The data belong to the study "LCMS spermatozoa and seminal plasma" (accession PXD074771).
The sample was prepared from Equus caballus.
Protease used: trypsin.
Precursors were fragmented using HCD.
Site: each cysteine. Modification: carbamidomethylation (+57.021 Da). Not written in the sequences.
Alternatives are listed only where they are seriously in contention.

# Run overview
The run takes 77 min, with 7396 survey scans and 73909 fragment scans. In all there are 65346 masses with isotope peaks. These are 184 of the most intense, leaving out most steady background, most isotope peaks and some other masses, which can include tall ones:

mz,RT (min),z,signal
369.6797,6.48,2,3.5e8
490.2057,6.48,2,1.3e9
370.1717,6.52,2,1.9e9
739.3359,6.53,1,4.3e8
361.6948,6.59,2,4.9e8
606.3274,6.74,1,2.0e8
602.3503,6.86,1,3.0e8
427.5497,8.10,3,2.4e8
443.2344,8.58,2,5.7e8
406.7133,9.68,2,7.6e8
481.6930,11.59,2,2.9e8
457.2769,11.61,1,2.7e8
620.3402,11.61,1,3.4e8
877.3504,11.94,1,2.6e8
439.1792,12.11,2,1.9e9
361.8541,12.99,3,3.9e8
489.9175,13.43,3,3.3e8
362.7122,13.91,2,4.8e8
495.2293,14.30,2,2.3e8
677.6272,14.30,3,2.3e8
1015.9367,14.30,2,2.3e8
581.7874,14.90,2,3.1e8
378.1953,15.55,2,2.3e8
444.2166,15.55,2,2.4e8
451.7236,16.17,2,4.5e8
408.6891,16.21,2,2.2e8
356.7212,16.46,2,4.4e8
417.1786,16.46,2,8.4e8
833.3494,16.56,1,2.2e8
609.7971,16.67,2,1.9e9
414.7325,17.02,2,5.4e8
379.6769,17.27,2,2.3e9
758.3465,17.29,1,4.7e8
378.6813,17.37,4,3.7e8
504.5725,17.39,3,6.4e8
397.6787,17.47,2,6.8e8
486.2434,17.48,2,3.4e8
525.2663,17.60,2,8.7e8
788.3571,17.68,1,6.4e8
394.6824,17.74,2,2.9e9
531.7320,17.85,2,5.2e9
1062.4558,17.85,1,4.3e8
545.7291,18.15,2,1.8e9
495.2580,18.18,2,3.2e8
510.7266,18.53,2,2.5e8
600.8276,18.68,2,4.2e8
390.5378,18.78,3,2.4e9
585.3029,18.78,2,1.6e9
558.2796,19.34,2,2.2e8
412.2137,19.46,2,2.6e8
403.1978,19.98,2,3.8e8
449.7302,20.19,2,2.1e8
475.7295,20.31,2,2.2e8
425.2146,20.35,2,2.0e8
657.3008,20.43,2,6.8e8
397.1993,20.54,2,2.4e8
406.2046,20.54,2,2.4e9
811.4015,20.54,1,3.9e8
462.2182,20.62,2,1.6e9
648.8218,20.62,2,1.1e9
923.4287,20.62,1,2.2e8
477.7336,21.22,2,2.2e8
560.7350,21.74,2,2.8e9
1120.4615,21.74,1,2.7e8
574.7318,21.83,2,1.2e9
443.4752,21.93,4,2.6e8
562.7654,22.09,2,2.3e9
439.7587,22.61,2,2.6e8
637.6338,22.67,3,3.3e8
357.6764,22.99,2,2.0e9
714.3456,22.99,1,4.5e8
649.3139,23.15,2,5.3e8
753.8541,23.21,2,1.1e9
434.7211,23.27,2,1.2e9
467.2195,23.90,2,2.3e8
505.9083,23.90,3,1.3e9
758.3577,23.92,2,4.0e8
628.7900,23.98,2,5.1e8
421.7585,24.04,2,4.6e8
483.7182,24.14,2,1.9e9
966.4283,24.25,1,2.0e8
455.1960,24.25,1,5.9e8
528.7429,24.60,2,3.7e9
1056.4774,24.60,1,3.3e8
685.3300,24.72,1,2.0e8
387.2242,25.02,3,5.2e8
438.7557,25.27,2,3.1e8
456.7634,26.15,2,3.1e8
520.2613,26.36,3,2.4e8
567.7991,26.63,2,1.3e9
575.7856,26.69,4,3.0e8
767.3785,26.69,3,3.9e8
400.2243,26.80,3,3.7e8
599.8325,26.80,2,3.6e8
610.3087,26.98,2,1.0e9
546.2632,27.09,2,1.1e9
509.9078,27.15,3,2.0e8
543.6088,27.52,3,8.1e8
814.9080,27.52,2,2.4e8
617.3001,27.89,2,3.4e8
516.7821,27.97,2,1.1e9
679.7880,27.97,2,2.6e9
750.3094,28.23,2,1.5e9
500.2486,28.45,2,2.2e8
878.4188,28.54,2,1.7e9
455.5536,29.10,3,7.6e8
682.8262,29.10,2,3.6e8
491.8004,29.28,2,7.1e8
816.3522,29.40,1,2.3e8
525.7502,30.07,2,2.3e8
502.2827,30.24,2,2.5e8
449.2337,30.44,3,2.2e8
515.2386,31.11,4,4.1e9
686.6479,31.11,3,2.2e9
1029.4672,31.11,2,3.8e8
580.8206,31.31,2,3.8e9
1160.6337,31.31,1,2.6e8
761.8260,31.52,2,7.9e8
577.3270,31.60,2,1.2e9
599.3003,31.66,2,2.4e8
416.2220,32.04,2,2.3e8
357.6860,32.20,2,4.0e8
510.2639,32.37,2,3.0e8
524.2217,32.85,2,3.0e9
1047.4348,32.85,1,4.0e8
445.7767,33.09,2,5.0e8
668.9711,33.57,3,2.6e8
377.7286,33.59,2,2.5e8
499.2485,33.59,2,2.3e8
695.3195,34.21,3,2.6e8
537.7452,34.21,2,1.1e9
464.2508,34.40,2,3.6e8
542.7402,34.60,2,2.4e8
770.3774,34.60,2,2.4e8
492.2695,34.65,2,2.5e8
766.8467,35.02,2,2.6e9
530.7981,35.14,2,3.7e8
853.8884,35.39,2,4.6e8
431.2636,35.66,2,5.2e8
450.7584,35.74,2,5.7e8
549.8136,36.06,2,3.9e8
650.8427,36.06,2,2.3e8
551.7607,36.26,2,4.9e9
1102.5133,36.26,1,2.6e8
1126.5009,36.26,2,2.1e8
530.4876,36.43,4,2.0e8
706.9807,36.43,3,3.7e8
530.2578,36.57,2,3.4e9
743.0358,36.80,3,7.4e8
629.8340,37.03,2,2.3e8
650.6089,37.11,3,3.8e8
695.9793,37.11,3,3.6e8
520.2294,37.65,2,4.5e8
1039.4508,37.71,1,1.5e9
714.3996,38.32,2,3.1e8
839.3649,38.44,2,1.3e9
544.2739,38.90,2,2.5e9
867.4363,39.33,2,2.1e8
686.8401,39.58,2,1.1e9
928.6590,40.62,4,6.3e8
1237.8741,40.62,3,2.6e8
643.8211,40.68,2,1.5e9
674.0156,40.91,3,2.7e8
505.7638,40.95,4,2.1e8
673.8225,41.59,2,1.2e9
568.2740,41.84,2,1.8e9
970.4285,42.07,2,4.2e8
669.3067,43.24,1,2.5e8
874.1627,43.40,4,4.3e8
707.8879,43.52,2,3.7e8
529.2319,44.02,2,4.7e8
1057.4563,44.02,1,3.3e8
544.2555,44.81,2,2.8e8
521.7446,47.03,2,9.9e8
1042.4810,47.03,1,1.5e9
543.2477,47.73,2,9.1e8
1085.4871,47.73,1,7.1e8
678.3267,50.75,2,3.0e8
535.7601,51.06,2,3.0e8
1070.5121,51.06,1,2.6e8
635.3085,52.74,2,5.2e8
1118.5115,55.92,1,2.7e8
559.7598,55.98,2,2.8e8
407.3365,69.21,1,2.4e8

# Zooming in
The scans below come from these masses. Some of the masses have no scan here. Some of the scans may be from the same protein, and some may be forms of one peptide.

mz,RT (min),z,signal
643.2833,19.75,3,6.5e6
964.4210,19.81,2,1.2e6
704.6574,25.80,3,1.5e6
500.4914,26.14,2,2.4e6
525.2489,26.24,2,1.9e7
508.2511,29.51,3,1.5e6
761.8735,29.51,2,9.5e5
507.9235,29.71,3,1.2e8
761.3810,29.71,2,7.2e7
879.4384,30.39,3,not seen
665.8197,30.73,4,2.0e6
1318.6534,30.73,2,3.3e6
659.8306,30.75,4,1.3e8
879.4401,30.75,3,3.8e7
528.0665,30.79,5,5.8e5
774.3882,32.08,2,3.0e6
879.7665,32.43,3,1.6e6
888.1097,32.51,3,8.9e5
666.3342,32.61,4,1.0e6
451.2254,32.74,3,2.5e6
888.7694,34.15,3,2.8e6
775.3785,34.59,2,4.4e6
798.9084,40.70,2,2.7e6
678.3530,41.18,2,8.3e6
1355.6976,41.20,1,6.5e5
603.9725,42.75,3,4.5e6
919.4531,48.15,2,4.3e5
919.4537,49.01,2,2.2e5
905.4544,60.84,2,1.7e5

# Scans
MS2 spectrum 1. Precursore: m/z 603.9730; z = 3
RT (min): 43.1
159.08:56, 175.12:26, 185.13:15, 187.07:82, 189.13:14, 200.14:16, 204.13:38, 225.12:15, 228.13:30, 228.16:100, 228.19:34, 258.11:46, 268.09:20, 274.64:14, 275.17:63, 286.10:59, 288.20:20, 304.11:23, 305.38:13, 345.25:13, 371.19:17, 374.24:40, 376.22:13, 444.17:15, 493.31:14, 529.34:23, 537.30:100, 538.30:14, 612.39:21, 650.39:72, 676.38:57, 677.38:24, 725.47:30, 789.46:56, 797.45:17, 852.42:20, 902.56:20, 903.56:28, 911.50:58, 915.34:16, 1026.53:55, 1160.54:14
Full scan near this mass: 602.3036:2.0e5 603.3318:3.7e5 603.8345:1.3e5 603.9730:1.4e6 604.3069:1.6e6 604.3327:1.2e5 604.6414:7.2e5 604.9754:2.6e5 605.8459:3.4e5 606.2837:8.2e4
Best match: GEADALNLDGGFIYVAGK
Conf.: 99%
Other possibilities: none found
Matched peaks:
m/z 159.08: a2
m/z 185.13: internal AL
m/z 187.07: b2
m/z 200.14: internal LN-CO
m/z 204.13: y2
m/z 228.13: internal LN
m/z 258.11: b3
m/z 275.17: y3
m/z 371.19: internal ADAL
m/z 374.24: y4
m/z 376.22: internal IYV
m/z 444.17: b5
m/z 537.30: y5
m/z 650.39: y6
m/z 797.45: y7
m/z 911.50: y9
m/z 1026.53: y10
m/z 1160.54: b12

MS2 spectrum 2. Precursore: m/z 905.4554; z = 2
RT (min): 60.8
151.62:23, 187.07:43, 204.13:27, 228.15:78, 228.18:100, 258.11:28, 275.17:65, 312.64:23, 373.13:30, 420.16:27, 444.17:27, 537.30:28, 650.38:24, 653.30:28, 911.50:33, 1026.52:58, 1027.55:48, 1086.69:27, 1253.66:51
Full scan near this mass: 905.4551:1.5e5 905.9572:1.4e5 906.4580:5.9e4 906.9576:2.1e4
The same neutral mass as scan 1, in a different charge state, but 18 min later. Shared peaks include scan 1's b3, b5, y2, y3, y5, y6, y9 and y10.
Best match: GEADALNLDGGFIYVAGK
Conf.: 99%
Other possibilities: none found
Matched peaks:
m/z 187.07: b2
m/z 204.13: y2
m/z 258.11: b3
m/z 275.17: y3
m/z 373.13: b4
m/z 444.17: b5
m/z 537.30: y5
m/z 650.38: y6
m/z 653.30: b7-H2O
m/z 911.50: y9
m/z 1026.52: y10
m/z 1253.66: y12

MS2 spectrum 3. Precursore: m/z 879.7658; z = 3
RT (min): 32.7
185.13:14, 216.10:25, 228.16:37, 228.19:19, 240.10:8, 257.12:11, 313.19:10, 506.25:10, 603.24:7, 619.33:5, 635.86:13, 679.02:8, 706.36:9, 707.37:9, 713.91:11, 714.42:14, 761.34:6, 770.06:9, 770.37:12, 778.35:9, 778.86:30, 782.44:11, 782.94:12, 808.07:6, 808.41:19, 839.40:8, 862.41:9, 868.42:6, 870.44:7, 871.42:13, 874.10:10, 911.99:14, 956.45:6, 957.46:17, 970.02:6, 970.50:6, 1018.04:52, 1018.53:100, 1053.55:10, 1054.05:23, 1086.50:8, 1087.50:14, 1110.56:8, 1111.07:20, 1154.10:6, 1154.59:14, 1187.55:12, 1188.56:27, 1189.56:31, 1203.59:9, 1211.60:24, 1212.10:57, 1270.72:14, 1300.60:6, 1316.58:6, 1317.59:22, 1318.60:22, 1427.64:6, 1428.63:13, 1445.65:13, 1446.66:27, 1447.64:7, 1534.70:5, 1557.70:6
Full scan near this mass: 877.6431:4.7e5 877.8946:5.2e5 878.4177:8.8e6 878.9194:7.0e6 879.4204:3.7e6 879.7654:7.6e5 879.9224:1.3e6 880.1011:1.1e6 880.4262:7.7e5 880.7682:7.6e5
Best match: SQNSN(deam)APDCVHRPPEGYLAVAVVR
Conf.: 60%
Other possibilities: SQN(deam)SNAPDCVHRPPEGYLAVAVVR (25%)
Positional isomers that this scan does not fully resolve.
Matched peaks, taking the likeliest candidate:
m/z 216.10: b2
m/z 603.24: b6
m/z 635.86: y12++
m/z 713.91: y13++
m/z 770.06: y21+++
m/z 782.44: y14++
m/z 782.94: y14++ iso1
m/z 808.07: y22+++
m/z 874.10: precursor-NH3+++
m/z 911.99: y16++
m/z 1018.04: y18++
m/z 1018.53: y18++ iso1
m/z 1053.55: y19++
m/z 1054.05: y19++ iso1
m/z 1111.07: y20++
m/z 1154.59: y21++
m/z 1211.60: y22++
m/z 1212.10: y22++ iso1
m/z 1270.72: y12

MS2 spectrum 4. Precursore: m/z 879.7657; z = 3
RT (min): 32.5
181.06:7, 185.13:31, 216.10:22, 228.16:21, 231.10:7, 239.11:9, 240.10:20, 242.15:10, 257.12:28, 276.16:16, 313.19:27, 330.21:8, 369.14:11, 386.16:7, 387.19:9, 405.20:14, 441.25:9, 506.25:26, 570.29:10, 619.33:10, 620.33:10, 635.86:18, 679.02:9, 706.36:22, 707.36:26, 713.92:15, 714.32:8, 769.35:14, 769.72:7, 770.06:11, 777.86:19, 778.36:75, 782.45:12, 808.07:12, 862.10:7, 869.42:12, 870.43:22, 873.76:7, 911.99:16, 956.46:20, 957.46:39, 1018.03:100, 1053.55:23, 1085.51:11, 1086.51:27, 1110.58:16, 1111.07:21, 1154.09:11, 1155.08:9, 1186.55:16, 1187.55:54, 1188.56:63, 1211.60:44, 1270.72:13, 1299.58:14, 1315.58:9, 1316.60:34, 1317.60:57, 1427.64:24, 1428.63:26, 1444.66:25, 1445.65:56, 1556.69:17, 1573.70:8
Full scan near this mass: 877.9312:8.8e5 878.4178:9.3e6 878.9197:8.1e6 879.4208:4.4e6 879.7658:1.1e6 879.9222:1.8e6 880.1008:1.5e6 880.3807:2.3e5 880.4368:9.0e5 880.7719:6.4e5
Best match: SQN(deam)SNAPDCVHRPPEGYLAVAVVR
Conf.: 75%
Other possibilities: SQNSN(deam)APDCVHRPPEGYLAVAVVR (15%)
Positional isomers that this scan does not fully resolve.
Matched peaks, taking the likeliest candidate:
m/z 216.10: b2
m/z 242.15: internal AVA
m/z 635.86: y12++
m/z 713.92: y13++
m/z 782.45: y14++
m/z 808.07: y22+++
m/z 873.76: precursor-H2O+++
m/z 911.99: y16++
m/z 1018.03: y18++
m/z 1053.55: y19++
m/z 1110.58: y20++
m/z 1154.09: y21++
m/z 1211.60: y22++
m/z 1270.72: y12

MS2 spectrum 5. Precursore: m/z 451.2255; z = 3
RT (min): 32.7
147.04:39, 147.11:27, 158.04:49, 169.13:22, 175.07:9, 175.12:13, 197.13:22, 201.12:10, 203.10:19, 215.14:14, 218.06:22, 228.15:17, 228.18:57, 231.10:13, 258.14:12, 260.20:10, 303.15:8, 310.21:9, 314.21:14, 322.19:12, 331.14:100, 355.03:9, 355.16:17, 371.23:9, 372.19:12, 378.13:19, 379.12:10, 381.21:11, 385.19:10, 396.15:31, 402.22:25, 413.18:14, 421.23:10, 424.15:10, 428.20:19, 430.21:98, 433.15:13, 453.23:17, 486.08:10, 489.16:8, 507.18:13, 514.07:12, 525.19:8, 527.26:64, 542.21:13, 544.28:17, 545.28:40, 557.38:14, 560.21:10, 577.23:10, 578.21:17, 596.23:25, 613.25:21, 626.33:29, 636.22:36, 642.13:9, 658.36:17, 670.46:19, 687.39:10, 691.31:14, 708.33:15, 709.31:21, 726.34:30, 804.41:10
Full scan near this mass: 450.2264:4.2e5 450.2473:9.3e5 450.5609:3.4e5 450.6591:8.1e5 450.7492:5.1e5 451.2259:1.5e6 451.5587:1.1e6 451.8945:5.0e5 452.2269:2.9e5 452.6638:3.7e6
Best match: CGLVPVLAENQK with an aluminium ion in place of three protons (+23.958 Da) (unlocalised)
Conf.: 90%
Other possibilities: none found
Matched peaks:
m/z 147.11: y1
m/z 169.13: internal VP-CO
m/z 197.13: internal VP
m/z 218.06: b2
m/z 258.14: y2-NH3
m/z 303.15: a3
m/z 310.21: internal LVP
m/z 331.14: b3
m/z 355.16: y6-NH3++
m/z 372.19: y3-NH3
m/z 402.22: a4
m/z 430.21: b4
m/z 527.26: b5
m/z 542.21: y4
m/z 596.23: y5-NH3
m/z 613.25: y5
m/z 626.33: b6
m/z 708.33: y6-H2O
m/z 709.31: y6-NH3
m/z 726.34: y6

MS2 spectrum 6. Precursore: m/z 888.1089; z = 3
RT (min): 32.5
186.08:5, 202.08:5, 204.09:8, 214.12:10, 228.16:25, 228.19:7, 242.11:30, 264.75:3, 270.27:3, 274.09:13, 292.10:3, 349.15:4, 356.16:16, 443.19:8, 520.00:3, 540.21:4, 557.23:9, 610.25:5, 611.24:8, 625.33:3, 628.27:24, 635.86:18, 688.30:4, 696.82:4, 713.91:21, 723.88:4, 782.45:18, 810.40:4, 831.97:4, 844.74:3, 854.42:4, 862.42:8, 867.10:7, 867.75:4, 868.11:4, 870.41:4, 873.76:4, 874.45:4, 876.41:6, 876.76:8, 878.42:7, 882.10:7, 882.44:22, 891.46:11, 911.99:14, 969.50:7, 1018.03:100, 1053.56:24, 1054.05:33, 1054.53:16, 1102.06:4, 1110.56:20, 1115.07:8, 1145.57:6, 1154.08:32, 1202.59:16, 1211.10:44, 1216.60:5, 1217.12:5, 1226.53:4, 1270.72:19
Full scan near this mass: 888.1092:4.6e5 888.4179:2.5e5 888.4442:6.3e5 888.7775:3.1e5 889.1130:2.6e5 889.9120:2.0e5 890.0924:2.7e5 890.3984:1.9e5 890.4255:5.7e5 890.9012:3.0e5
Best match: (+26)-SQNSNAPDCVHRPPEGYLAVAVVR
Conf.: 30%
Other possibilities: none found
Matched peaks:
m/z 202.08: internal NS
m/z 214.12: a2
m/z 242.11: b2
m/z 356.16: b3
m/z 443.19: b4
m/z 540.21: b5-NH3
m/z 557.23: b5
m/z 610.25: b6-H2O
m/z 611.24: b6-NH3
m/z 628.27: b6
m/z 635.86: y12++
m/z 688.30: b12-NH3++
m/z 713.91: y13++
m/z 782.45: y14++
m/z 831.97: y15++
m/z 882.10: precursor-H2O+++
m/z 882.44: precursor-NH3+++
m/z 911.99: y16++
m/z 969.50: y17++
m/z 1018.03: y18++
m/z 1053.56: y19++
m/z 1102.06: y20-NH3++
m/z 1110.56: y20++
m/z 1145.57: y21-NH3++
m/z 1154.08: y21++
m/z 1202.59: y22-NH3++
m/z 1211.10: y22++
m/z 1270.72: y12

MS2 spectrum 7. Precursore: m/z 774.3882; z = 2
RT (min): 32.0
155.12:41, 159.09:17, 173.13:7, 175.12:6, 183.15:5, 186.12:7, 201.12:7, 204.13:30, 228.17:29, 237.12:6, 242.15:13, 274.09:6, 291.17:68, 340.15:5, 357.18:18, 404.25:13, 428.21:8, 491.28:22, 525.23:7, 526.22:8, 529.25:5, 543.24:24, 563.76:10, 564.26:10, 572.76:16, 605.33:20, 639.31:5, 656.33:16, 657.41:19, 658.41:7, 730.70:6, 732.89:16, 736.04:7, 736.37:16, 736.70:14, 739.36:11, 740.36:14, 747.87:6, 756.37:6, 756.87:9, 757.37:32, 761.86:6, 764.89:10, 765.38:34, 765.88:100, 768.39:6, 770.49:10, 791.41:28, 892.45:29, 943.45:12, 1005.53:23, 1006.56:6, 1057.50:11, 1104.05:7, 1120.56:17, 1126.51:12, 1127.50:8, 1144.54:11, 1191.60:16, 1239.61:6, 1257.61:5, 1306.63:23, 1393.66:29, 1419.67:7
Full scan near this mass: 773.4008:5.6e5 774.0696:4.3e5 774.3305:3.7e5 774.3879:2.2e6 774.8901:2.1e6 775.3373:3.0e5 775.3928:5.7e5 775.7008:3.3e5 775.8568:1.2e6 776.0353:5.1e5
Best match: (+26)-KSDADLTWNSLSGK
Conf.: 90%
Other possibilities: none found
Matched peaks:
m/z 155.12: b1
m/z 159.09: immonium W
m/z 173.13: internal SL-CO
m/z 186.12: y2-H2O
m/z 201.12: internal SL
m/z 204.13: y2
m/z 242.15: b2
m/z 291.17: y3
m/z 340.15: b3-NH3
m/z 357.18: b3
m/z 404.25: y4
m/z 428.21: b4
m/z 491.28: y5
m/z 525.23: b5-H2O
m/z 526.22: b5-NH3
m/z 529.25: b9++
m/z 543.24: b5
m/z 563.76: b10-H2O++
m/z 564.26: b10-NH3++
m/z 572.76: b10++
m/z 605.33: y6
m/z 656.33: b6
m/z 739.36: b7-H2O
m/z 757.37: b7
m/z 765.38: precursor-H2O++
m/z 765.88: precursor-NH3++
m/z 791.41: y7
m/z 892.45: y8
m/z 943.45: b8
m/z 1005.53: y9
m/z 1057.50: b9
m/z 1120.56: y10
m/z 1126.51: b10-H2O
m/z 1127.50: b10-NH3
m/z 1191.60: y11
m/z 1239.61: b11-H2O
m/z 1257.61: b11
m/z 1306.63: y12
m/z 1393.66: y13

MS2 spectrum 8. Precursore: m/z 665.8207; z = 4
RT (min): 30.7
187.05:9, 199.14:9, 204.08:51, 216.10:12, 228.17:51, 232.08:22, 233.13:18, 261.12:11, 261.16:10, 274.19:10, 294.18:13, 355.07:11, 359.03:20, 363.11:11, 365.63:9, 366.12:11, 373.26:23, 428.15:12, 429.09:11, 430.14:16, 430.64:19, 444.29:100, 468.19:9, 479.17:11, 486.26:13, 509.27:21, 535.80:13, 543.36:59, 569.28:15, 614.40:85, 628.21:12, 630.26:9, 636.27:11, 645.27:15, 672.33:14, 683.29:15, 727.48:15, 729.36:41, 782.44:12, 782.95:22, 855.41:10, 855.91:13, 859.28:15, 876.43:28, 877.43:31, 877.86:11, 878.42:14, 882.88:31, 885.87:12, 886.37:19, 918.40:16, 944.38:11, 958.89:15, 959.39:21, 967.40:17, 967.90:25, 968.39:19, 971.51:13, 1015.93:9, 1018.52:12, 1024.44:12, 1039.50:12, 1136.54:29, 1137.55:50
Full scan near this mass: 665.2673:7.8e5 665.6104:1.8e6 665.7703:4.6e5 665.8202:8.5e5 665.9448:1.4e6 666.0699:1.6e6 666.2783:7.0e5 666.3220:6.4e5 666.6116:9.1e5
Best match: SQNSNAPDCVHRPPEGYLAVAVVR, carrying an aluminium ion in place of three protons (+23.958 Da) at an undetermined site
Conf.: 40%
Other possibilities: none found
Matched peaks:
m/z 216.10: b2
m/z 274.19: y2
m/z 373.26: y3
m/z 444.29: y4
m/z 543.36: y5
m/z 614.40: y6
m/z 645.27: b17+++
m/z 727.48: y7
m/z 782.44: y14++
m/z 967.40: b17++
m/z 967.90: b17++ iso1

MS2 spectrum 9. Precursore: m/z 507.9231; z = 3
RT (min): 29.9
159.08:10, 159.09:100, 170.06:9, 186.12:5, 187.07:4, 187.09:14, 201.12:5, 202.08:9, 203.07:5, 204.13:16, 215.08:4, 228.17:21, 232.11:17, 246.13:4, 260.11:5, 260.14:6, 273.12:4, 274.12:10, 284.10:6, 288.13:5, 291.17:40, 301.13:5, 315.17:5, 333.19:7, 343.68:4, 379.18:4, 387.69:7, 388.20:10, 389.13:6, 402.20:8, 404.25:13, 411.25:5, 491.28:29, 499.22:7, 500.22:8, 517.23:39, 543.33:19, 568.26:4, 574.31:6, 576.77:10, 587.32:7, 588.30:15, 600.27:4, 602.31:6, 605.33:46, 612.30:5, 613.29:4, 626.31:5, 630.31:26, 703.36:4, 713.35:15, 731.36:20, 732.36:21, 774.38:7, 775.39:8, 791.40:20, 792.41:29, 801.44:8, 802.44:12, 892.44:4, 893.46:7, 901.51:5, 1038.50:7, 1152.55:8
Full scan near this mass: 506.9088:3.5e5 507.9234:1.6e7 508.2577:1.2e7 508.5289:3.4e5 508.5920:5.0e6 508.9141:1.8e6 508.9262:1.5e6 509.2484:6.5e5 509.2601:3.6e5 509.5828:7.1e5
Relative to scan 7, the neutral mass is about 26.01 Da lighter. Recurring here: scan 7's y2, y3, y4, y5, y6, y7 and y8. Shifted by that mass: that scan's b4 to 402.20, b5 to 517.23, b6 to 630.31, b7 to 731.36.
Best match: KSDADLTWNSLSGK
Conf.: 99%
Other possibilities: none found
Matched peaks:
m/z 159.08: internal DA-CO
m/z 159.09: immonium W
m/z 186.12: y2-H2O
m/z 187.07: internal DA
m/z 201.12: internal SL
m/z 202.08: internal NS
m/z 203.07: internal SD
m/z 204.13: y2
m/z 260.14: internal TW-CO
m/z 288.13: internal TW
m/z 291.17: y3
m/z 301.13: internal WN
m/z 315.17: internal NSL
m/z 387.69: y7-NH3++
m/z 389.13: internal SDAD
m/z 402.20: b4
m/z 404.25: y4
m/z 491.28: y5
m/z 499.22: b5-H2O
m/z 517.23: b5
m/z 587.32: y6-H2O
m/z 588.30: y6-NH3
m/z 605.33: y6
m/z 612.30: b6-H2O
m/z 630.31: b6
m/z 703.36: a7
m/z 713.35: b7-H2O
m/z 731.36: b7
m/z 774.38: y7-NH3
m/z 791.40: y7
m/z 892.44: y8

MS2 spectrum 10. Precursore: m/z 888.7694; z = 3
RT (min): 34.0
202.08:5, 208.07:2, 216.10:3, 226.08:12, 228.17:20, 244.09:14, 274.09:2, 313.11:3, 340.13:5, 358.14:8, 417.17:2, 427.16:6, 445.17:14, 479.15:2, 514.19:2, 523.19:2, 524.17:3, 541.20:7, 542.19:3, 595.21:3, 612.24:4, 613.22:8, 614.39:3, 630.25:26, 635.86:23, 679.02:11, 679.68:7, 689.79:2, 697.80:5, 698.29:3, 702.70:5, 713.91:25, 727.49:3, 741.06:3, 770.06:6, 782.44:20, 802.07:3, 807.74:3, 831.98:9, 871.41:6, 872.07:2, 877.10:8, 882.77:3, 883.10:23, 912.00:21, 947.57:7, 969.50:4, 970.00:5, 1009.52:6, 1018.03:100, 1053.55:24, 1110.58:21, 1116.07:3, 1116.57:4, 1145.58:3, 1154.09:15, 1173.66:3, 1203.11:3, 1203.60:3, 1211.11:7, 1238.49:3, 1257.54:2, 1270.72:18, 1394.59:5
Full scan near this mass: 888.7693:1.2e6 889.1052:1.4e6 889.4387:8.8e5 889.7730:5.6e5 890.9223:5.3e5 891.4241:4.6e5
Best match: (fo)-SQNSNAPDCVHRPPEGYLAVAVVR
Conf.: 80%
Other possibilities: S(fo)QNSNAPDCVHRPPEGYLAVAVVR (5%)
Positional isomers that this scan does not fully resolve.
Matched peaks, taking the likeliest candidate:
m/z 202.08: internal NS
m/z 216.10: a2
m/z 226.08: b2-H2O
m/z 244.09: b2
m/z 340.13: b3-H2O
m/z 358.14: b3
m/z 417.17: a4
m/z 427.16: b4-H2O
m/z 445.17: b4
m/z 541.20: b5-H2O
m/z 542.19: b5-NH3
m/z 612.24: b6-H2O
m/z 613.22: b6-NH3
m/z 614.39: y6
m/z 630.25: b6
m/z 635.86: y12++
m/z 697.80: b12++
m/z 713.91: y13++
m/z 727.49: y7
m/z 782.44: y14++
m/z 807.74: y22+++
m/z 831.98: y15++
m/z 882.77: precursor-H2O+++
m/z 883.10: precursor-NH3+++
m/z 912.00: y16++
m/z 947.57: y9
m/z 969.50: y17++
m/z 970.00: y17++ iso1
m/z 1009.52: y18-NH3++
m/z 1018.03: y18++
m/z 1053.55: y19++
m/z 1110.58: y20++
m/z 1145.58: y21-NH3++
m/z 1154.09: y21++
m/z 1173.66: y11
m/z 1211.11: y22++
m/z 1238.49: b11
m/z 1270.72: y12
m/z 1394.59: b12

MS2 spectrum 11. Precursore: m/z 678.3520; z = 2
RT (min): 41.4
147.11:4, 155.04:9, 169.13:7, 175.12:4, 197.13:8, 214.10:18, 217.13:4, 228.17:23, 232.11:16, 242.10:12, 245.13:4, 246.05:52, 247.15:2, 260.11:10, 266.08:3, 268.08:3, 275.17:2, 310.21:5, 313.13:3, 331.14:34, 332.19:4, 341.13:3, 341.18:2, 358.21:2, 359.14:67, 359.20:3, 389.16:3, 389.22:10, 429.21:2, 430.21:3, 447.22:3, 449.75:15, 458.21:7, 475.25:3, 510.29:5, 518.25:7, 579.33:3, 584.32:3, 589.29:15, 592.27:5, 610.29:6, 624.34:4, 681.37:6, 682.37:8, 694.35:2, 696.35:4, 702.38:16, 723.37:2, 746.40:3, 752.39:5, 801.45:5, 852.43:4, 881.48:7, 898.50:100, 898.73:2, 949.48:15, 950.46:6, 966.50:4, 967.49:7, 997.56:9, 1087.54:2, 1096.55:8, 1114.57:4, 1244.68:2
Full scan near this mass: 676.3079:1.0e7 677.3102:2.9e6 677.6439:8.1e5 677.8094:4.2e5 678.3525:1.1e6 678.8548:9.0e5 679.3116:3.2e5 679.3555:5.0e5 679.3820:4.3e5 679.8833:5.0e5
Best match: (fo)-CGLVPVLAENQK
Conf.: 85%
Other possibilities: none found
Matched peaks:
m/z 147.11: y1
m/z 169.13: internal VP-CO
m/z 197.13: internal VP
m/z 246.05: b2
m/z 275.17: y2
m/z 310.21: internal LVP
m/z 331.14: a3
m/z 341.13: b3-H2O
m/z 359.14: b3
m/z 389.22: y3
m/z 449.75: y8++
m/z 458.21: b4
m/z 510.29: internal PVLAE
m/z 518.25: y4
m/z 589.29: y5
m/z 624.34: internal PVLAEN
m/z 702.38: y6
m/z 801.45: y7
m/z 881.48: y8-NH3
m/z 898.50: y8
m/z 949.48: b9-H2O
m/z 967.49: b9
m/z 997.56: y9

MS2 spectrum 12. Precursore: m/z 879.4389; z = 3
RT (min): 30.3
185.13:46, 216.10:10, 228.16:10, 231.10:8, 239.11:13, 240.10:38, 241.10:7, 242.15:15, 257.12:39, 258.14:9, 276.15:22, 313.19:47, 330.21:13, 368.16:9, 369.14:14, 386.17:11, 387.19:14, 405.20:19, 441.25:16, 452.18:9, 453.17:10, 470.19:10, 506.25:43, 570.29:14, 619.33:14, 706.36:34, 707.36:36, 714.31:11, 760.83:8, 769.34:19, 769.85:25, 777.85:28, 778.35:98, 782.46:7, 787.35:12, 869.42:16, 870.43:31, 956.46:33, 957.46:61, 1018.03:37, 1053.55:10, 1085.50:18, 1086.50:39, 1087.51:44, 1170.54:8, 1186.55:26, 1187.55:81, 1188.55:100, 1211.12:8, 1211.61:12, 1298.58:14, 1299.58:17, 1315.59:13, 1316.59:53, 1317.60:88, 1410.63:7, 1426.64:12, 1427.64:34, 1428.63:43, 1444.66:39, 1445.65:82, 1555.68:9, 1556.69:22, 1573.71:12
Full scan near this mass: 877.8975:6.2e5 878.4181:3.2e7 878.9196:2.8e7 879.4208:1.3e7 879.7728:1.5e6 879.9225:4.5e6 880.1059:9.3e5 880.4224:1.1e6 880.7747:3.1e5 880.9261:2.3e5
Best match: SQNSNAPDCVHRPPEGYLAVAVVR
Conf.: 60%
Other possibilities: none found
Matched peaks:
m/z 216.10: b2
m/z 782.46: y14++
m/z 1018.03: y18++
m/z 1053.55: y19++
m/z 1211.12: y22++
m/z 1445.65: b13-H2O

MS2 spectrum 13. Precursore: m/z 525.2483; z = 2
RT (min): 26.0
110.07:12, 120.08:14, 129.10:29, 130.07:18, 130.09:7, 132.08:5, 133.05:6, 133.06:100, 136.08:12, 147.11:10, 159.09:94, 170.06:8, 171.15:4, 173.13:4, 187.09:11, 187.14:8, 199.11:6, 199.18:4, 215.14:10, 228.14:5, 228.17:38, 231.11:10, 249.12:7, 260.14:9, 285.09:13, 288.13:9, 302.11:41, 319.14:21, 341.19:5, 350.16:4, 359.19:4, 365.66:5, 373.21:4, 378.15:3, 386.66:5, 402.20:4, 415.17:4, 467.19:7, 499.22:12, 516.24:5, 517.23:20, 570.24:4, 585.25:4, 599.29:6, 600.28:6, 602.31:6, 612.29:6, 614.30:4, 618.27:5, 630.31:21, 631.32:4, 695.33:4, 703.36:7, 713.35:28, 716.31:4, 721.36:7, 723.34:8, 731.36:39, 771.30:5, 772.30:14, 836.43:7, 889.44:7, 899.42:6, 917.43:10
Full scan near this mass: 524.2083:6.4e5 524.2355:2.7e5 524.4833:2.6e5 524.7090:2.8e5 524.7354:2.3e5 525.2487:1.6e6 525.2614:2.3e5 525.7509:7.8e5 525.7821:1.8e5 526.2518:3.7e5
Compared with scan 9, this peptide measures about 472.27 Da lighter. Shared peaks include that scan's b4, b5, b6 and b7. Moved by the same mass: that scan's y6 to 133.06 (y1 here), y7 to 319.14 (y2 here).
Best match: KSDADLTWN
Conf.: 99%
Other possibilities: none found
Matched peaks:
m/z 133.06: y1
m/z 159.09: immonium W
m/z 187.14: internal LT-CO
m/z 199.11: b2-NH3
m/z 215.14: internal LT
m/z 260.14: internal TW-CO
m/z 288.13: internal TW
m/z 302.11: y2-NH3
m/z 319.14: y2
m/z 402.20: b4
m/z 499.22: b5-H2O
m/z 517.23: b5
m/z 602.31: a6
m/z 612.29: b6-H2O
m/z 630.31: b6
m/z 703.36: a7
m/z 713.35: b7-H2O
m/z 731.36: b7
m/z 889.44: a8
m/z 899.42: b8-H2O
m/z 917.43: b8

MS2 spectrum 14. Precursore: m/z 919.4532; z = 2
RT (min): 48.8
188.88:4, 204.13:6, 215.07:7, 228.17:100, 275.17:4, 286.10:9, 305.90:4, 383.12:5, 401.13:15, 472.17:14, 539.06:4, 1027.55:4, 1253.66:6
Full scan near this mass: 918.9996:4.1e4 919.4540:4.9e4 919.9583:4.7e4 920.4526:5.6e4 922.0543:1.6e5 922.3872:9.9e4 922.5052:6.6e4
Best match: (fo)-GEADALNLDGGFIYVAGK
Conf.: 40%
Other possibilities: none found
Matched peaks:
m/z 204.13: y2
m/z 215.07: b2
m/z 275.17: y3
m/z 286.10: b3
m/z 383.12: b4-H2O
m/z 401.13: b4
m/z 472.17: b5
m/z 1253.66: y12

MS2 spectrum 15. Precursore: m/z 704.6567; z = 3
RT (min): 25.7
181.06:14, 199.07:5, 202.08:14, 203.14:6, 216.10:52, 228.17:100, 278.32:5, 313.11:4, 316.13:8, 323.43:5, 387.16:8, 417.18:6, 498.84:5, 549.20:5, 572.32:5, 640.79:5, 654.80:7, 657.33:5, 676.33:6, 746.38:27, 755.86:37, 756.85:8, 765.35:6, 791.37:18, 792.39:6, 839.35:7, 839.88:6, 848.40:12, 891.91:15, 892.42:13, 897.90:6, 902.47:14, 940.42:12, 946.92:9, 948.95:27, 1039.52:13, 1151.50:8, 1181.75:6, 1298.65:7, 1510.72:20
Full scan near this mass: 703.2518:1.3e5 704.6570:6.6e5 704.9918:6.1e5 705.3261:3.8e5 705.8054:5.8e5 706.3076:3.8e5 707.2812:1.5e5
Best match: SQNSNAPDCVHRPPEGYLA
Conf.: 99%
Other possibilities: none found
Matched peaks:
m/z 199.07: b2-NH3
m/z 202.08: internal NS
m/z 203.14: y2
m/z 216.10: b2
m/z 313.11: b3-NH3
m/z 316.13: internal NSN
m/z 387.16: internal NSNA
m/z 657.33: internal PPEGYL
m/z 746.38: y7
m/z 755.86: y13++
m/z 765.35: internal PDCVHR
m/z 791.37: y14++
m/z 839.88: y15-NH3++
m/z 848.40: y15++
m/z 891.91: y16++
m/z 902.47: y8
m/z 940.42: y17-NH3++
m/z 946.92: b17-NH3++
m/z 948.95: y17++
m/z 1039.52: y9
m/z 1298.65: y11
m/z 1510.72: y13

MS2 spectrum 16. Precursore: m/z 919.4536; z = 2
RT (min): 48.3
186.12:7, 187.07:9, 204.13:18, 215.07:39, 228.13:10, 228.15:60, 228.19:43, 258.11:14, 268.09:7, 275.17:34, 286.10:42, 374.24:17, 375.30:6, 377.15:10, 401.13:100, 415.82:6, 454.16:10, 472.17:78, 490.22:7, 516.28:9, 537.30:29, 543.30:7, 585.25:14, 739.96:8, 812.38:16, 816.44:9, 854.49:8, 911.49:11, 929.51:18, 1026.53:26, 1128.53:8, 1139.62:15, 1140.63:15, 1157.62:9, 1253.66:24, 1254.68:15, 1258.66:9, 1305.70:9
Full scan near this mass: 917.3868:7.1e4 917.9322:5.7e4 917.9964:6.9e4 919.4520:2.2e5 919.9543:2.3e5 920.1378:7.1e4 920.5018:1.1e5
Against scan 1, this peptide measures about 28.00 Da heavier. The peaks in common include scan 1's y2, y3, y4, y5, y9 and y10. Moved by the same mass: that scan's b2 to 215.07, b3 to 286.10, b5 to 472.17.
Best match: (fo)-GEADALNLDGGFIYVAGK
Conf.: 90%
Other possibilities: none found
Matched peaks:
m/z 186.12: y2-H2O
m/z 187.07: a2
m/z 204.13: y2
m/z 215.07: b2
m/z 228.13: internal LN
m/z 258.11: a3
m/z 268.09: b3-H2O
m/z 275.17: y3
m/z 286.10: b3
m/z 374.24: y4
m/z 377.15: internal DGGF
m/z 401.13: b4
m/z 472.17: b5
m/z 537.30: y5
m/z 585.25: b6
m/z 812.38: b8
m/z 854.49: y8
m/z 911.49: y9
m/z 1026.53: y10
m/z 1139.62: y11
m/z 1140.63: y11 iso1
m/z 1253.66: y12

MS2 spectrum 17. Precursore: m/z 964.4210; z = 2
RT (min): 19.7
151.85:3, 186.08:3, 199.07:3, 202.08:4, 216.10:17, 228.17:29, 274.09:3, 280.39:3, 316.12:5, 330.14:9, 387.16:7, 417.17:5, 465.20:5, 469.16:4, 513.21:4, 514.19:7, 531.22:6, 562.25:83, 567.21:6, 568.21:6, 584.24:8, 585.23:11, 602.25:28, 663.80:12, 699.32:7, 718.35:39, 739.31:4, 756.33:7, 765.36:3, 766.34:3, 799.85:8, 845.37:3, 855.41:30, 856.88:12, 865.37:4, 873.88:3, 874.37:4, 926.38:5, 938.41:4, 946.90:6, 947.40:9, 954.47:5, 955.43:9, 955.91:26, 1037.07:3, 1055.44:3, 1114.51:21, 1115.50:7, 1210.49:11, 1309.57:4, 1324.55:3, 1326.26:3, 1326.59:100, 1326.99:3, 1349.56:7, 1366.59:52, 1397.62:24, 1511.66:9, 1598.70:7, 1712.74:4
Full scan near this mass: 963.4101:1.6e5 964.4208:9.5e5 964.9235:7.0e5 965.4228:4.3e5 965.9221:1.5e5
Relative to scan 15, this peptide measures about 184.12 Da lighter. The peaks in common include that scan's b2. Shifted by that mass: scan 15's y7 to 562.25 (y5 here), y8 to 718.35 (y6 here), y9 to 855.41 (y7 here), y11 to 1114.51 (y9 here), y13 to 1326.59 (y11 here).
Best match: SQNSNAPDCVHRPPEGY
Conf.: 99%
Other possibilities: none found
Matched peaks:
m/z 199.07: b2-NH3
m/z 202.08: internal NS
m/z 216.10: b2
m/z 316.12: internal NSN
m/z 330.14: b3
m/z 387.16: internal NSNA
m/z 417.17: b4
m/z 465.20: y4
m/z 513.21: b5-H2O
m/z 514.19: b5-NH3
m/z 531.22: b5
m/z 562.25: y5
m/z 584.24: b6-H2O
m/z 585.23: b6-NH3
m/z 602.25: b6
m/z 663.80: y11++
m/z 718.35: y6
m/z 756.33: y13++
m/z 799.85: y14++
m/z 845.37: b15++
m/z 855.41: y7
m/z 856.88: y15++
m/z 865.37: b16-NH3++
m/z 873.88: b16++
m/z 954.47: y8
m/z 955.43: precursor-H2O++
m/z 955.91: precursor-NH3++
m/z 1114.51: y9
m/z 1210.49: b11
m/z 1309.57: y11-NH3
m/z 1326.59: y11
m/z 1349.56: b12-NH3
m/z 1366.59: b12
m/z 1397.62: y12
m/z 1511.66: y13
m/z 1598.70: y14
m/z 1712.74: y15

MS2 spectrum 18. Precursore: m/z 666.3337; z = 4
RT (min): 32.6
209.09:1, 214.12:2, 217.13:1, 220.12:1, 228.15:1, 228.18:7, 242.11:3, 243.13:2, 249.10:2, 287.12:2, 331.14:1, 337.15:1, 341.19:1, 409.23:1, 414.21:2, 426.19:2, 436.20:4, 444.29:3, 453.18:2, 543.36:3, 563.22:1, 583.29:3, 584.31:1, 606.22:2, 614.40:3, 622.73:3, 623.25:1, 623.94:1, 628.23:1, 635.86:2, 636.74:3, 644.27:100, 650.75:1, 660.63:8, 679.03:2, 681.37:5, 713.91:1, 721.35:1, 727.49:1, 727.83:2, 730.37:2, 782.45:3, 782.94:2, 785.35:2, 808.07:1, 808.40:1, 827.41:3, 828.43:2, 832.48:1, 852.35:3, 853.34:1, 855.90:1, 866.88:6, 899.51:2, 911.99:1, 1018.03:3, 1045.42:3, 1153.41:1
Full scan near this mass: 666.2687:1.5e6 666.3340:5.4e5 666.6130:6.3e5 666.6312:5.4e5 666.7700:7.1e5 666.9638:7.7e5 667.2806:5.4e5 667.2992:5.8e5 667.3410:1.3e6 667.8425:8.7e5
Best match: (+26)-SQNSNAPDCVHRPPEGYLAVAVVR
Conf.: 30%
Other possibilities: none found
Matched peaks:
m/z 214.12: a2
m/z 242.11: b2
m/z 444.29: y4
m/z 543.36: y5
m/z 614.40: y6
m/z 635.86: y12++
m/z 679.03: y18+++
m/z 713.91: y13++
m/z 727.49: y7
m/z 782.45: y14++
m/z 785.35: b14-NH3++
m/z 911.99: y16++
m/z 1018.03: y18++

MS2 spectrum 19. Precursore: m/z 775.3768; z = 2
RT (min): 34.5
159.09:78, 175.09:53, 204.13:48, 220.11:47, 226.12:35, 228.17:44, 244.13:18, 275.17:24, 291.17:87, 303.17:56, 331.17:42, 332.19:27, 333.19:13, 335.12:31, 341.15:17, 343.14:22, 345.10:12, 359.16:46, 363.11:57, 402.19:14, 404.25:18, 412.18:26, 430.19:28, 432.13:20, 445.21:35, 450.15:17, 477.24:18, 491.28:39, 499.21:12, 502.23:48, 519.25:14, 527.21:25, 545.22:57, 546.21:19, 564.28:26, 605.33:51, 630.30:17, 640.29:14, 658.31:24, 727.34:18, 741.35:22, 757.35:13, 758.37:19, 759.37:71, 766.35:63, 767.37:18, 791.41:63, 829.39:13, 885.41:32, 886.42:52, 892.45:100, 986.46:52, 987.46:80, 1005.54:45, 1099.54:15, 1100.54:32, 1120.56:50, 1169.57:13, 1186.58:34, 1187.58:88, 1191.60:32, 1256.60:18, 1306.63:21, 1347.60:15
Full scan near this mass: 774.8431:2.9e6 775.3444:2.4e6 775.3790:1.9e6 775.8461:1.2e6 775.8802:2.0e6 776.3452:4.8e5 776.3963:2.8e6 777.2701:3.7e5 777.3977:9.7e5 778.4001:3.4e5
Relative to scan 9, the neutral mass is about 27.99 Da heavier. Shared peaks include that scan's y2, y3, y4, y5, y6, y7 and y8. Moved by the same mass: scan 9's b4 to 430.19, b5 to 545.22, b6 to 658.31.
Best match: (fo)-KSDADLTWNSLSGK
Conf.: 90%
Other possibilities: none found
Matched peaks:
m/z 159.09: immonium W
m/z 204.13: y2
m/z 226.12: b2-H2O
m/z 244.13: b2
m/z 291.17: y3
m/z 331.17: a3
m/z 341.15: b3-H2O
m/z 359.16: b3
m/z 404.25: y4
m/z 412.18: b4-H2O
m/z 430.19: b4
m/z 491.28: y5
m/z 527.21: b5-H2O
m/z 545.22: b5
m/z 605.33: y6
m/z 630.30: b11++
m/z 640.29: b6-H2O
m/z 658.31: b6
m/z 741.35: b7-H2O
m/z 791.41: y7
m/z 892.45: y8
m/z 1005.54: y9
m/z 1120.56: y10
m/z 1191.60: y11
m/z 1306.63: y12

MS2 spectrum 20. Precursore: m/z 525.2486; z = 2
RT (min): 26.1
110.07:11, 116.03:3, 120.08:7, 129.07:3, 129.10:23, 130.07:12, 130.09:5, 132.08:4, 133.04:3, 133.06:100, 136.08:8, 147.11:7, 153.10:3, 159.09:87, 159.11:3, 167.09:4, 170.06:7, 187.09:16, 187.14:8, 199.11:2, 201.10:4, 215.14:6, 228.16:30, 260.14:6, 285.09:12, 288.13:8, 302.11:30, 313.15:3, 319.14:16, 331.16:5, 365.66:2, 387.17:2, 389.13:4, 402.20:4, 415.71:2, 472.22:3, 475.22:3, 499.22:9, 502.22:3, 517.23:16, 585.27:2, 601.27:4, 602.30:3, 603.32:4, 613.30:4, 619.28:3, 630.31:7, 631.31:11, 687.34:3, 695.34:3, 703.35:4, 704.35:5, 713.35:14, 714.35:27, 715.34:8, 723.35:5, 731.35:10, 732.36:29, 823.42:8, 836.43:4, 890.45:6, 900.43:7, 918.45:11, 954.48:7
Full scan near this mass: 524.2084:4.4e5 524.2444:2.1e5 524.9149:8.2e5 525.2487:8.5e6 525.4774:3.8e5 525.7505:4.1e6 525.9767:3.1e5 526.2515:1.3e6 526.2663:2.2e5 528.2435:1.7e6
Same precursor as scan 13 and at about the same time. The peaks in common include scan 13's b4, b5, b6, b7, y1 and y2.
Best match: KSDADLTWN
Conf.: 99%
Other possibilities: none found
Matched peaks:
m/z 116.03: y1-NH3
m/z 133.06: y1
m/z 159.09: immonium W
m/z 187.14: internal LT-CO
m/z 199.11: b2-NH3
m/z 215.14: internal LT
m/z 260.14: internal TW-CO
m/z 288.13: internal TW
m/z 302.11: y2-NH3
m/z 313.15: b3-H2O
m/z 319.14: y2
m/z 331.16: b3
m/z 389.13: internal SDAD
m/z 402.20: b4
m/z 499.22: b5-H2O
m/z 517.23: b5
m/z 630.31: b6
m/z 713.35: b7-H2O
m/z 731.35: b7

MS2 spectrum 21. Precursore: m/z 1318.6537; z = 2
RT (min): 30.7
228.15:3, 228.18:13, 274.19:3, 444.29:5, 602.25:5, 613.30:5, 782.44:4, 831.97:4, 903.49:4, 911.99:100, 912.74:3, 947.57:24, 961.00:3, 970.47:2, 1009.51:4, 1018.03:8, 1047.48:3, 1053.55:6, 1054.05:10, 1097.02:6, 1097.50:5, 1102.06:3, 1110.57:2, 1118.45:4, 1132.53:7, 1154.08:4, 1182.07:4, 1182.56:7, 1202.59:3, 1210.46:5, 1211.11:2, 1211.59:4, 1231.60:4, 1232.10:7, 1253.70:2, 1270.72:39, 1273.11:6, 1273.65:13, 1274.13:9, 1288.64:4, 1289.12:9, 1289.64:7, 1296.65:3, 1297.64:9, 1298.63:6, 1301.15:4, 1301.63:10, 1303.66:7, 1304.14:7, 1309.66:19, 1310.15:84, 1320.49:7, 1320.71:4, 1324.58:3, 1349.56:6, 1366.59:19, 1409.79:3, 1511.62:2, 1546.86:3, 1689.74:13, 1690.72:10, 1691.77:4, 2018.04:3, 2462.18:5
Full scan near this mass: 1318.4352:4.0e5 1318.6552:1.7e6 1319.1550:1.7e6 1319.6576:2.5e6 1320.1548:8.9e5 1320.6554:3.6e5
Against scan 15, the neutral mass is about 524.34 Da heavier. Shifted by that mass, divided by the ion's charge: that scan's y7 to 1270.72 (y12 here), y13++ to 1018.03 (y18++ here), y14++ to 1053.55 (y19++ here), y15++ to 1110.57 (y20++ here), y16++ to 1154.08 (y21++ here).
Best match: SQNSNAPDCVHRPPEGYLAVAVVR
Conf.: 99%
Other possibilities: none found
Matched peaks:
m/z 274.19: y2
m/z 444.29: y4
m/z 602.25: b6
m/z 782.44: y14++
m/z 831.97: y15++
m/z 903.49: y16-NH3++
m/z 911.99: y16++
m/z 947.57: y9
m/z 961.00: y17-NH3++
m/z 1009.51: y18-NH3++
m/z 1018.03: y18++
m/z 1047.48: b19++
m/z 1053.55: y19++
m/z 1054.05: y19++ iso1
m/z 1097.02: b20++
m/z 1102.06: y20-NH3++
m/z 1110.57: y20++
m/z 1132.53: b21++
m/z 1154.08: y21++
m/z 1182.07: b22++
m/z 1182.56: b22++ iso1
m/z 1202.59: y22-NH3++
m/z 1211.11: y22++
m/z 1231.60: b23++
m/z 1232.10: b23++ iso1
m/z 1253.70: y12-NH3
m/z 1270.72: y12
m/z 1309.66: precursor-H2O++
m/z 1310.15: precursor-NH3++
m/z 1349.56: b12-NH3
m/z 1366.59: b12
m/z 1409.79: y13-NH3
m/z 1546.86: y14-NH3
m/z 1689.74: b15
m/z 2018.04: y18-NH3
m/z 2462.18: b23

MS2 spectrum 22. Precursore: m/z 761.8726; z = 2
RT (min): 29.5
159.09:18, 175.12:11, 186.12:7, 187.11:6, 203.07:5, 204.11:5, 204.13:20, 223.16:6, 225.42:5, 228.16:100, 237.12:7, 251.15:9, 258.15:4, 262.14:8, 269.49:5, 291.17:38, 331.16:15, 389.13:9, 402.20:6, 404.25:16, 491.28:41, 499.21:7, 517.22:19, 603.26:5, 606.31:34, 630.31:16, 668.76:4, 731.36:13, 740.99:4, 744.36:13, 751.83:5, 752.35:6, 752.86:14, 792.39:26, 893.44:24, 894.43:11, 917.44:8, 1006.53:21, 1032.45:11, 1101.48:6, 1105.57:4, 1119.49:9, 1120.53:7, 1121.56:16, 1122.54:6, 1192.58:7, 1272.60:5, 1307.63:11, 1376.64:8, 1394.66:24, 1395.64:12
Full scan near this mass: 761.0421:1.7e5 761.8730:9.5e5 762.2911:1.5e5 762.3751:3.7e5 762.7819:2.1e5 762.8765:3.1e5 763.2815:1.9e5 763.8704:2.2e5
Against scan 9, the neutral mass is about 0.98 Da heavier. Shared peaks include that scan's b4, b5, b6, b7, y2, y3, y4 and y5. Moved by the same mass: that scan's y6 to 606.31, y7 to 792.39, y8 to 893.44.
Best match: KSDADLTWN(deam)SLSGK
Conf.: 99%
Other possibilities: none found
Matched peaks:
m/z 159.09: immonium W
m/z 186.12: y2-H2O
m/z 187.11: y2-NH3
m/z 203.07: internal SD
m/z 204.13: y2
m/z 258.15: internal LSG
m/z 291.17: y3
m/z 331.16: b3
m/z 389.13: internal SDAD
m/z 402.20: b4
m/z 404.25: y4
m/z 491.28: y5
m/z 499.21: b5-H2O
m/z 517.22: b5
m/z 606.31: y6
m/z 630.31: b6
m/z 731.36: b7
m/z 752.86: precursor-H2O++
m/z 792.39: y7
m/z 893.44: y8
m/z 917.44: b8
m/z 1006.53: y9
m/z 1032.45: b9
m/z 1101.48: b10-H2O
m/z 1119.49: b10
m/z 1121.56: y10
m/z 1192.58: y11
m/z 1307.63: y12
m/z 1376.64: b13
m/z 1394.66: y13

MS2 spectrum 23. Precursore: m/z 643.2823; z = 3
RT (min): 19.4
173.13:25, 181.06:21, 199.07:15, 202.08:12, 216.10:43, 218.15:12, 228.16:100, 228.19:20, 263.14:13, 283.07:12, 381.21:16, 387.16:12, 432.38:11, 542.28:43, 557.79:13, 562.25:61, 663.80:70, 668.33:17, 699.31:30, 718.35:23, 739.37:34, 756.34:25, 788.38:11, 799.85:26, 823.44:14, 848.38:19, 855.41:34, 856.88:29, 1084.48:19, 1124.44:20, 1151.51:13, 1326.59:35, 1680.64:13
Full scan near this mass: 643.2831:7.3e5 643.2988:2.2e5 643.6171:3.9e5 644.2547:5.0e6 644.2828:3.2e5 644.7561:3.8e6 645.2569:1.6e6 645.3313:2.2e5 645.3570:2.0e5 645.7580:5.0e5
The same neutral mass as scan 17, in a different charge state and at about the same time. The peaks in common include that scan's y5, y6, y7, y11, y11++, y13++, y14++ and y15++.
Best match: SQNSNAPDCVHRPPEGY
Conf.: 99%
Other possibilities: none found
Matched peaks:
m/z 199.07: b2-NH3
m/z 202.08: internal NS
m/z 216.10: b2
m/z 387.16: internal NSNA
m/z 562.25: y5
m/z 663.80: y11++
m/z 699.31: b7
m/z 718.35: y6
m/z 756.34: y13++
m/z 799.85: y14++
m/z 855.41: y7
m/z 856.88: y15++
m/z 1326.59: y11

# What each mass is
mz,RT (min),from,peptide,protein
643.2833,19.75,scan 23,SQNSNAPDCVHRPPEGY,LTF
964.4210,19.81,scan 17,SQNSNAPDCVHRPPEGY,LTF
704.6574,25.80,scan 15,SQNSNAPDCVHRPPEGYLA,LTF
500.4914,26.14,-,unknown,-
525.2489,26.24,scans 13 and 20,KSDADLTWN,LTF
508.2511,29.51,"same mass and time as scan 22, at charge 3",KSDADLTWN(deam)SLSGK,LTF
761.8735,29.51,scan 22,KSDADLTWN(deam)SLSGK,LTF
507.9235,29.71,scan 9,KSDADLTWNSLSGK,LTF
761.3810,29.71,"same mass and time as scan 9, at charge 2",KSDADLTWNSLSGK,LTF
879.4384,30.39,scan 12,SQNSNAPDCVHRPPEGYLAVAVVR (uncertain),"LTF, if the peptide is right"
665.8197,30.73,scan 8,"SQNSNAPDCVHRPPEGYLAVAVVR plus an aluminium ion in place of three protons (+23.958 Da), site not determined (only a guess)","LTF, if the peptide is right"
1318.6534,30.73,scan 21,SQNSNAPDCVHRPPEGYLAVAVVR,LTF
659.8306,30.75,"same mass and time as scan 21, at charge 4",SQNSNAPDCVHRPPEGYLAVAVVR,LTF
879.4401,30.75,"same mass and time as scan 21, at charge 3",SQNSNAPDCVHRPPEGYLAVAVVR,LTF
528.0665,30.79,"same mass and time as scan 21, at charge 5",SQNSNAPDCVHRPPEGYLAVAVVR,LTF
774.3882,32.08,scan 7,(+26)-KSDADLTWNSLSGK,LTF
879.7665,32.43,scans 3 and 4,SQN(deam)SNAPDCVHRPPEGYLAVAVVR (site uncertain),LTF
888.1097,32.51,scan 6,(+26)-SQNSNAPDCVHRPPEGYLAVAVVR (only a guess),"LTF, if the peptide is right"
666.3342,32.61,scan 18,(+26)-SQNSNAPDCVHRPPEGYLAVAVVR (only a guess),"LTF, if the peptide is right"
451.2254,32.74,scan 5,"CGLVPVLAENQK and an aluminium ion in place of three protons (+23.958 Da), position not fixed by the fragments",LTF
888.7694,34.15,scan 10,(fo)-SQNSNAPDCVHRPPEGYLAVAVVR (site uncertain),LTF
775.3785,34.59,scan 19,(fo)-KSDADLTWNSLSGK,LTF
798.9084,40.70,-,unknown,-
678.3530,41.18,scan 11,(fo)-CGLVPVLAENQK,LTF
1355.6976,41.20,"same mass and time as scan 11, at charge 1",(fo)-CGLVPVLAENQK,LTF
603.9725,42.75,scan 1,GEADALNLDGGFIYVAGK,LTF
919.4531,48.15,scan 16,(fo)-GEADALNLDGGFIYVAGK,LTF
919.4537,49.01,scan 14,(fo)-GEADALNLDGGFIYVAGK (only a guess),"LTF, if the peptide is right"
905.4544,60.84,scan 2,GEADALNLDGGFIYVAGK,LTF

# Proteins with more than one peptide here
- Scans 1, 2, 3, 4, 5, 7, 9, 10, 11, 13, 15, 16, 17, 19, 20, 21, 22 and 23: 7 peptides of Lactotransferrin (LTF, O77811). These scans cover residues 393-460 of its 695 residues. Scans 6, 8, 12, 14 and 18 may belong here too.